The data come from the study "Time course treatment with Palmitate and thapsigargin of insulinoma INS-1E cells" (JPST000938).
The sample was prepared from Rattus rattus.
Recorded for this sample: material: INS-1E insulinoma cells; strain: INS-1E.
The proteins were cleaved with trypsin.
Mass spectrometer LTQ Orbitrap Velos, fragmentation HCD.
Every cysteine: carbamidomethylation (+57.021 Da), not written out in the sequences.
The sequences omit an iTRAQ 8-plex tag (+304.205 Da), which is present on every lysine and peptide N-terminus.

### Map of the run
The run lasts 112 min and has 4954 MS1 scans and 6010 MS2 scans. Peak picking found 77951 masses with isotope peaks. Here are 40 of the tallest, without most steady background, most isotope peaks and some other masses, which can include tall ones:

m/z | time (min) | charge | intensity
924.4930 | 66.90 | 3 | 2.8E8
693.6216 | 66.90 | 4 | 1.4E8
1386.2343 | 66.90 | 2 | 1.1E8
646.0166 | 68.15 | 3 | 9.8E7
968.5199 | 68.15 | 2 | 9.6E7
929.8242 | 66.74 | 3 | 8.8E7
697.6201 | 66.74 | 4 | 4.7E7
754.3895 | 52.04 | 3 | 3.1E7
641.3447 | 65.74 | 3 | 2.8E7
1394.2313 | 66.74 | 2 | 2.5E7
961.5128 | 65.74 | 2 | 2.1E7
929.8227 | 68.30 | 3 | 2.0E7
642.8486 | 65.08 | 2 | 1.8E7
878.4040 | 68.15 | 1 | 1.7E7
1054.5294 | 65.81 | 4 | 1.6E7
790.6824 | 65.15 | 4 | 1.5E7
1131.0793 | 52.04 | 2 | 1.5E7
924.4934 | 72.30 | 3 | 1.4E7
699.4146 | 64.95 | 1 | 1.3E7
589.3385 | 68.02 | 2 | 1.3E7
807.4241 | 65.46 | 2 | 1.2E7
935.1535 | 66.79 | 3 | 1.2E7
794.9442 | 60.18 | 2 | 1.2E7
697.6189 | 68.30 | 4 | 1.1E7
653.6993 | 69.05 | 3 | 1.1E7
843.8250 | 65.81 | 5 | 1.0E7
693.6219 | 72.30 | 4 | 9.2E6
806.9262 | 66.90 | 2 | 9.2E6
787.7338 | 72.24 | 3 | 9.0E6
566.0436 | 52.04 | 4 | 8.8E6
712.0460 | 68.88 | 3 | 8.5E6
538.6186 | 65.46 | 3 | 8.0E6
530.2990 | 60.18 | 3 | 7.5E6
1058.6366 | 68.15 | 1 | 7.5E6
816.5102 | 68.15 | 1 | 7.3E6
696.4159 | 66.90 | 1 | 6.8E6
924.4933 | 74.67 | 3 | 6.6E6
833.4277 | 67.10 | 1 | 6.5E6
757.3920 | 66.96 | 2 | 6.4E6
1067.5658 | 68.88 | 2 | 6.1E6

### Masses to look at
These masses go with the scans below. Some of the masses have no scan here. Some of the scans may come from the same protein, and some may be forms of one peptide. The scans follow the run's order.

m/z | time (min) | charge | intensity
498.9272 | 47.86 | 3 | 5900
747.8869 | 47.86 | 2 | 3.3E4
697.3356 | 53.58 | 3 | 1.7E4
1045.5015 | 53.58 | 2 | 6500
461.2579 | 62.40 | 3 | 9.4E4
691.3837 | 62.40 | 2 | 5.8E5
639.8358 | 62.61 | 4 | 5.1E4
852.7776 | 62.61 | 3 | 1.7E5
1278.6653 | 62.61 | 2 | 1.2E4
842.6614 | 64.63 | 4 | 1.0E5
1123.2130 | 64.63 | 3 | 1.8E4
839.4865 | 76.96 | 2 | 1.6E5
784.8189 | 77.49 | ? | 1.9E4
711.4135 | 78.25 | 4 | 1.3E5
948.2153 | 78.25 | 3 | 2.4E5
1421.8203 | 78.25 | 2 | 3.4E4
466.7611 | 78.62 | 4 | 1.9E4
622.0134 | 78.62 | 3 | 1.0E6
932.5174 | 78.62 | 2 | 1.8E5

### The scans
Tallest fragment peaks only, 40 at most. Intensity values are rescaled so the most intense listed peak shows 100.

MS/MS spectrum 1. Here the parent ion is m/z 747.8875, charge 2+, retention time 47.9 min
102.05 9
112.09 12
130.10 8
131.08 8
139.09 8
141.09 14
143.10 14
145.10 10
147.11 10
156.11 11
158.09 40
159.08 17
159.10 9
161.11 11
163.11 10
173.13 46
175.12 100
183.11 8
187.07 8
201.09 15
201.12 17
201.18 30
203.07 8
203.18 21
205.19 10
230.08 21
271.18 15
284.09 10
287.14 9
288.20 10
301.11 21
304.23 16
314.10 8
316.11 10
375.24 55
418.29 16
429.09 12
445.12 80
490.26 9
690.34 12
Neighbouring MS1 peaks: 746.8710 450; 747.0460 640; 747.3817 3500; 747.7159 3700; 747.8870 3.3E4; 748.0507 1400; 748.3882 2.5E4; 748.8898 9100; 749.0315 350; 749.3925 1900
Putative peptide: LSANDAEDSLR
Probability: 0.99
From: GPI inositol-deacylase (Pgap1, Q765A7, Rattus norvegicus)
Assigned peaks: 102.05 immonium E, 112.09 immonium R-NH3, 158.09 y1-NH3, 175.12 y1, 271.18 y2-NH3, 288.20 y2, 301.11 AND internal, 316.11 DAE internal, 375.24 y3, 418.29 b1, 490.26 y4, 690.34 y6

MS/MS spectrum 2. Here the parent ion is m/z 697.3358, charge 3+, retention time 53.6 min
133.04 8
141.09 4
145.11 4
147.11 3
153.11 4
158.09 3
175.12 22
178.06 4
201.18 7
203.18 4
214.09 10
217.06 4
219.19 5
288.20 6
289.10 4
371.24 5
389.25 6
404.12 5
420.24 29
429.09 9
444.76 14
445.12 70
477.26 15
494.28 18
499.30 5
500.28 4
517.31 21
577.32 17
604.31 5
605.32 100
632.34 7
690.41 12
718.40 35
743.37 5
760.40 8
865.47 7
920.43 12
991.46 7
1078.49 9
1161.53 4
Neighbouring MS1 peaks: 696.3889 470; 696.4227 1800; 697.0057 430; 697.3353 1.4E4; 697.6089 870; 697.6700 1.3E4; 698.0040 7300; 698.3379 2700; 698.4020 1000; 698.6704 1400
Putative peptide: DGQIFM[+15.9949]SACQDQTIR
Probability: 0.99
From: DDB1- and CUL4-associated factor 11 (Dcaf11, Q5M9G8, Rattus norvegicus)
Assigned peaks: 133.04 immonium C(cam), 158.09 y1-NH3, 175.12 y1, 288.20 y2, 289.10 CQ internal, 371.24 y3-H2O, 389.25 y3, 404.12 CQD internal, 420.24 b1, 477.26 b2, 499.30 y4-H2O, 500.28 y4-NH3, 517.31 y4, 577.32 a3, 605.32 b3, 632.34 y5, 690.41 a4, 718.40 b4, 760.40 y6, 865.47 b5, 920.43 y7, 991.46 y8, 1078.49 y9, 1161.53 y10-CH4SO

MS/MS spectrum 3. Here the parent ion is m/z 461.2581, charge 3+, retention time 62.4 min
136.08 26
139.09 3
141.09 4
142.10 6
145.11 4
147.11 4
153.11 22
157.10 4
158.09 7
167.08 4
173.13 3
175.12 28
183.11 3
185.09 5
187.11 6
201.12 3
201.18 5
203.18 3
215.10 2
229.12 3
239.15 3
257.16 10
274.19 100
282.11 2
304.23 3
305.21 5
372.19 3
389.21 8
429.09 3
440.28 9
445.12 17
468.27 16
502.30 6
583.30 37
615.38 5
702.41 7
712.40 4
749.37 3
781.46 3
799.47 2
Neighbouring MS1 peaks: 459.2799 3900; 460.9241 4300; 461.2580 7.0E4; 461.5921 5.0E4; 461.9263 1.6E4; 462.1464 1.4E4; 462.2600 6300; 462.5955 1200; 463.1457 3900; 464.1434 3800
Putative peptide: YDPSLLDVR
Probability: 0.99
From: Carbonic anhydrase-related protein (Ca8, Q5PPN4, Rattus norvegicus)
Assigned peaks: 136.08 immonium Y, 157.10 PS-CO internal, 158.09 y1-NH3, 167.08 PS-H2O internal, 173.13 SL-CO internal, 175.12 y1, 183.11 SL-H2O internal, 185.09 PS internal, 187.11 DV-CO internal, 201.12 SL internal, 215.10 DV internal, 229.12 LD internal, 257.16 y2-NH3, 274.19 y2, 305.21 tag ion, 372.19 y3-NH3, 389.21 y3, 440.28 a1, 468.27 b1, 502.30 y4, 583.30 b2, 615.38 y5, 702.41 y6, 749.37 b4-H2O, 781.46 y7-H2O, 799.47 y7

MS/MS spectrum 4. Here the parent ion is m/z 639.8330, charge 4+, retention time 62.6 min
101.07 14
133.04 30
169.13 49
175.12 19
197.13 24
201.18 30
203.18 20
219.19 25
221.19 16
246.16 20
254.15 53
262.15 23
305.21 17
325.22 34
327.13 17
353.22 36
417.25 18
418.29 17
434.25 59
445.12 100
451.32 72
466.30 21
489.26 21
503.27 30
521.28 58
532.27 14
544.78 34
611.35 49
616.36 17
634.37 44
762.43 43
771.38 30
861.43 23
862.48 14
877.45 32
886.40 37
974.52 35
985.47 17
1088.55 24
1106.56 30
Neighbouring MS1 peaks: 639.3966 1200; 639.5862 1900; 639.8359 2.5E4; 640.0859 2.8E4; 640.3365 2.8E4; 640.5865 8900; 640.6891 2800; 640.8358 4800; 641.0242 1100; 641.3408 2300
Putative peptide: ESLQDTQPVGVLVDCCK
Probability: 0.99
From: RNA cytidine acetyltransferase (Nat10, A6HNS0, Rattus norvegicus)
Assigned peaks: 101.07 immonium Q, 133.04 immonium C(cam), 169.13 PV-CO internal, 197.13 PV internal, 254.15 PVG internal, 305.21 tag ion, 353.22 PVGV internal, 434.25 b1, 451.32 y1, 466.30 PVGVL internal, 503.27 b2-H2O, 521.28 b2, 611.35 y2, 616.36 b3-H2O, 634.37 b3, 762.43 b4, 771.38 y3, 877.45 b5, 886.40 y4, 985.47 y5, 1088.55 b7-H2O, 1106.56 b7

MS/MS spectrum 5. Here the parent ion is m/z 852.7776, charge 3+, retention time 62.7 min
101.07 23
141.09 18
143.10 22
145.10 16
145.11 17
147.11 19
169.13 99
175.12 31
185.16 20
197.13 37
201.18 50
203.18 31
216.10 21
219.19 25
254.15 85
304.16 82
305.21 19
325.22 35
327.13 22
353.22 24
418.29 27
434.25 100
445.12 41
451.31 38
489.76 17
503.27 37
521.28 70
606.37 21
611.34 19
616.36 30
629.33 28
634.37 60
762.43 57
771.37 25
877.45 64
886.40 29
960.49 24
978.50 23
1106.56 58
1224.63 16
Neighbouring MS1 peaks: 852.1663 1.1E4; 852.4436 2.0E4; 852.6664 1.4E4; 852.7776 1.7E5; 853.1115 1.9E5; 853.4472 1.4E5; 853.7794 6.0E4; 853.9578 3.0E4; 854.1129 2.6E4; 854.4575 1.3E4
Same neutral mass as scan 4, in a different charge state and at about the same time. Shared peaks include that scan's b3, b4, b5, b7, y1, y2, y3 and y4.
Putative peptide: ESLQDTQPVGVLVDCCK
Probability: 0.99
From: RNA cytidine acetyltransferase (Nat10, A6HNS0, Rattus norvegicus)
Assigned peaks: 101.07 immonium Q, 169.13 PV-CO internal, 197.13 PV internal, 254.15 PVG internal, 305.21 tag ion, 353.22 PVGV internal, 434.25 b1, 451.31 y1, 503.27 b2-H2O, 521.28 b2, 606.37 a3, 611.34 y2, 616.36 b3-H2O, 634.37 b3, 762.43 b4, 771.37 y3, 877.45 b5, 886.40 y4, 960.49 b6-H2O, 978.50 b6, 1106.56 b7

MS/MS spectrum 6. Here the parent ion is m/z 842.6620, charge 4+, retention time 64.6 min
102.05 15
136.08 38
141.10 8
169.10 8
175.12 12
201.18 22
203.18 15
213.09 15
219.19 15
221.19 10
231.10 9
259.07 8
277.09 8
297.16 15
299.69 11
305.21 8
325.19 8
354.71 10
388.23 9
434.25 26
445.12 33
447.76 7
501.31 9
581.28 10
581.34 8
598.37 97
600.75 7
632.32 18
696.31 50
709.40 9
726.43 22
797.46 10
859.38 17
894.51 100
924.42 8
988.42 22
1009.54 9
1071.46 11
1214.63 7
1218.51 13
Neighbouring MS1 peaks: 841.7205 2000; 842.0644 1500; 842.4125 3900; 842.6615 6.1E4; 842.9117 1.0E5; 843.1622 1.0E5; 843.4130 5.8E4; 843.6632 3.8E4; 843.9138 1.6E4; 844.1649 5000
Putative peptide: EM[+15.9949]DYETEVEM[+15.9949]EKGFDPAQPLNVR
Probability: 0.99
From: Nucleoporin 160 (Nup160, D3ZBL6, Rattus norvegicus)
Assigned peaks: 102.05 immonium E, 136.08 immonium Y, 141.10 PA-CO internal, 169.10 PA internal, 175.12 y1, 213.09 DP internal, 231.10 ET internal, 259.07 EM[+15.9949]-H2O internal, 277.09 EM[+15.9949] internal, 297.16 PAQ internal, 299.69 y5++, 305.21 tag ion, 325.19 PLN internal, 388.23 y3, 434.25 b1, 447.76 y8++, 501.31 y4, 581.28 b2, 581.34 y5-NH3, 598.37 y5, 632.32 b3-CH4SO, 696.31 b3, 709.40 y6-NH3, 726.43 y6, 797.46 y7, 859.38 b4, 894.51 y8, 924.42 b5-CH4SO, 988.42 b5, 1009.54 y9, 1071.46 b6-H2O, 1218.51 b7

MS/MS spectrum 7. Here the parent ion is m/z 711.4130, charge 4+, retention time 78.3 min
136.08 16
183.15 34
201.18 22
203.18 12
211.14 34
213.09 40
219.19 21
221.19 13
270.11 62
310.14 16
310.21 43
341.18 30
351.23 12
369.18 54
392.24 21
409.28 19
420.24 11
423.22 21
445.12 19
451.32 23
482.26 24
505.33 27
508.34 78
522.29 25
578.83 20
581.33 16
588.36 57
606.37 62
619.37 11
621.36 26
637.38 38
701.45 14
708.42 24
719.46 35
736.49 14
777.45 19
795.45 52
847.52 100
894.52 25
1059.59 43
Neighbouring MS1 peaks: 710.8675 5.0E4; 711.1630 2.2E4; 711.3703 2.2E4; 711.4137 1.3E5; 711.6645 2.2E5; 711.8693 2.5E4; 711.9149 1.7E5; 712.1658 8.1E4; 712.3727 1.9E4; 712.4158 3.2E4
Putative peptide: SLTLQPDPIVVPGDVIVSAEGK
Probability: 0.99
From: Ganglioside GM2 activator (Gm2a, A0A8I6A5G9, Rattus norvegicus)
Assigned peaks: 183.15 PI-CO internal, 211.14 PI internal, 213.09 PD internal, 270.11 PGD internal, 310.14 PDP internal, 310.21 PIV internal, 369.18 VPGD internal, 392.24 b1, 409.28 PIVV internal, 423.22 PDPI internal, 451.32 y1, 482.26 PGDVI internal, 505.33 b2, 508.34 y2, 522.29 PDPIV internal, 581.33 PGDVIV internal, 588.36 b3-H2O, 606.37 b3, 619.37 y3-H2O, 621.36 PDPIVV internal, 637.38 y3, 701.45 b4-H2O, 708.42 y4, 719.46 b4, 795.45 y5, 847.52 b5, 894.52 y6, 1059.59 b7

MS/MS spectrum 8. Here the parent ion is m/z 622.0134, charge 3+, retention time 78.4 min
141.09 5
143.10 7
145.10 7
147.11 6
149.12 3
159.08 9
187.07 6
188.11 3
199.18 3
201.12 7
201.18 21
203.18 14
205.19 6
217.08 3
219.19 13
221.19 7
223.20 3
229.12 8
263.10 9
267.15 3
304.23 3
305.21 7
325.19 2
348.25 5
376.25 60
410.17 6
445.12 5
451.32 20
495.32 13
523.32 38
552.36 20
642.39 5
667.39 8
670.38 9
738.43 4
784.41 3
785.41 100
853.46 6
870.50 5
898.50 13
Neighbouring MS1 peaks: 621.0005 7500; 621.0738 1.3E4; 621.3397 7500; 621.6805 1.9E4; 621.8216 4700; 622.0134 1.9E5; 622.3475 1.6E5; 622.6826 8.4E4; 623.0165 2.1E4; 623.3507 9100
Putative peptide: AFFDLIDADTK
Probability: 0.99
From: GPI inositol-deacylase (Pgap1, Q765A7, Rattus norvegicus)
Assigned peaks: 159.08 DA-CO internal, 187.07 DA internal, 201.12 DL-CO internal, 217.08 DT internal, 229.12 DL internal, 263.10 FD internal, 305.21 tag ion, 325.19 y3-H2O++, 348.25 a1, 376.25 b1, 410.17 FFD internal, 451.32 y1, 495.32 a2, 523.32 b2, 552.36 y2, 642.39 a3, 667.39 y3, 670.38 b3, 738.43 y4, 785.41 b4, 853.46 y5, 870.50 a5, 898.50 b5

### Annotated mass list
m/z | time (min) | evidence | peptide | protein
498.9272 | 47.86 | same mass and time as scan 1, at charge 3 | LSANDAEDSLR | Pgap1
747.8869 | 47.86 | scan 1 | LSANDAEDSLR | Pgap1
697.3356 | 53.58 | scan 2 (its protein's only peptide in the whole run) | DGQIFM[+15.9949]SACQDQTIR | Dcaf11 (rests on one peptide)
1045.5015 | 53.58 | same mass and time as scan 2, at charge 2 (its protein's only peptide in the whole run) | DGQIFM[+15.9949]SACQDQTIR | Dcaf11 (rests on one peptide)
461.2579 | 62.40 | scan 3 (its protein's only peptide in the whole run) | YDPSLLDVR | Ca8 (rests on one peptide)
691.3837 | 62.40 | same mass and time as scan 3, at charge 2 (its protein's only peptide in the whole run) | YDPSLLDVR | Ca8 (rests on one peptide)
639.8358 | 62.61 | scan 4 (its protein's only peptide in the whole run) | ESLQDTQPVGVLVDCCK | Nat10 (rests on one peptide)
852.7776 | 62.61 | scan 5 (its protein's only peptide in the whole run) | ESLQDTQPVGVLVDCCK | Nat10 (rests on one peptide)
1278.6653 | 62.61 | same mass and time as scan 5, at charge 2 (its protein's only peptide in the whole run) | ESLQDTQPVGVLVDCCK | Nat10 (rests on one peptide)
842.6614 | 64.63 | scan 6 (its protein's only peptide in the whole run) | EM[+15.9949]DYETEVEM[+15.9949]EKGFDPAQPLNVR | Nup160 (rests on one peptide)
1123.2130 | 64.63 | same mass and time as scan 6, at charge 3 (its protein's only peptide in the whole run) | EM[+15.9949]DYETEVEM[+15.9949]EKGFDPAQPLNVR | Nup160 (rests on one peptide)
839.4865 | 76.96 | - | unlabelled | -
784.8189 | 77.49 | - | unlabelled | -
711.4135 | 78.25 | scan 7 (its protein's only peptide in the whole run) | SLTLQPDPIVVPGDVIVSAEGK | Gm2a (rests on one peptide)
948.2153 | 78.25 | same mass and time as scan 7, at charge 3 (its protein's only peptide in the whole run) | SLTLQPDPIVVPGDVIVSAEGK | Gm2a (rests on one peptide)
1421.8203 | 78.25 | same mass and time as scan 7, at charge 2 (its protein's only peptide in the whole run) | SLTLQPDPIVVPGDVIVSAEGK | Gm2a (rests on one peptide)
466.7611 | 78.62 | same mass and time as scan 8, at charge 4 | AFFDLIDADTK | Pgap1
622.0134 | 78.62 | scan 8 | AFFDLIDADTK | Pgap1
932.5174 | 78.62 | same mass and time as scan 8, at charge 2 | AFFDLIDADTK | Pgap1

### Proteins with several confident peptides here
- Scans 1 and 8: 2 peptides of GPI inositol-deacylase (Pgap1, Q765A7, Rattus norvegicus). These scans cover residues 298-308 and 804-814 of its 922 residues.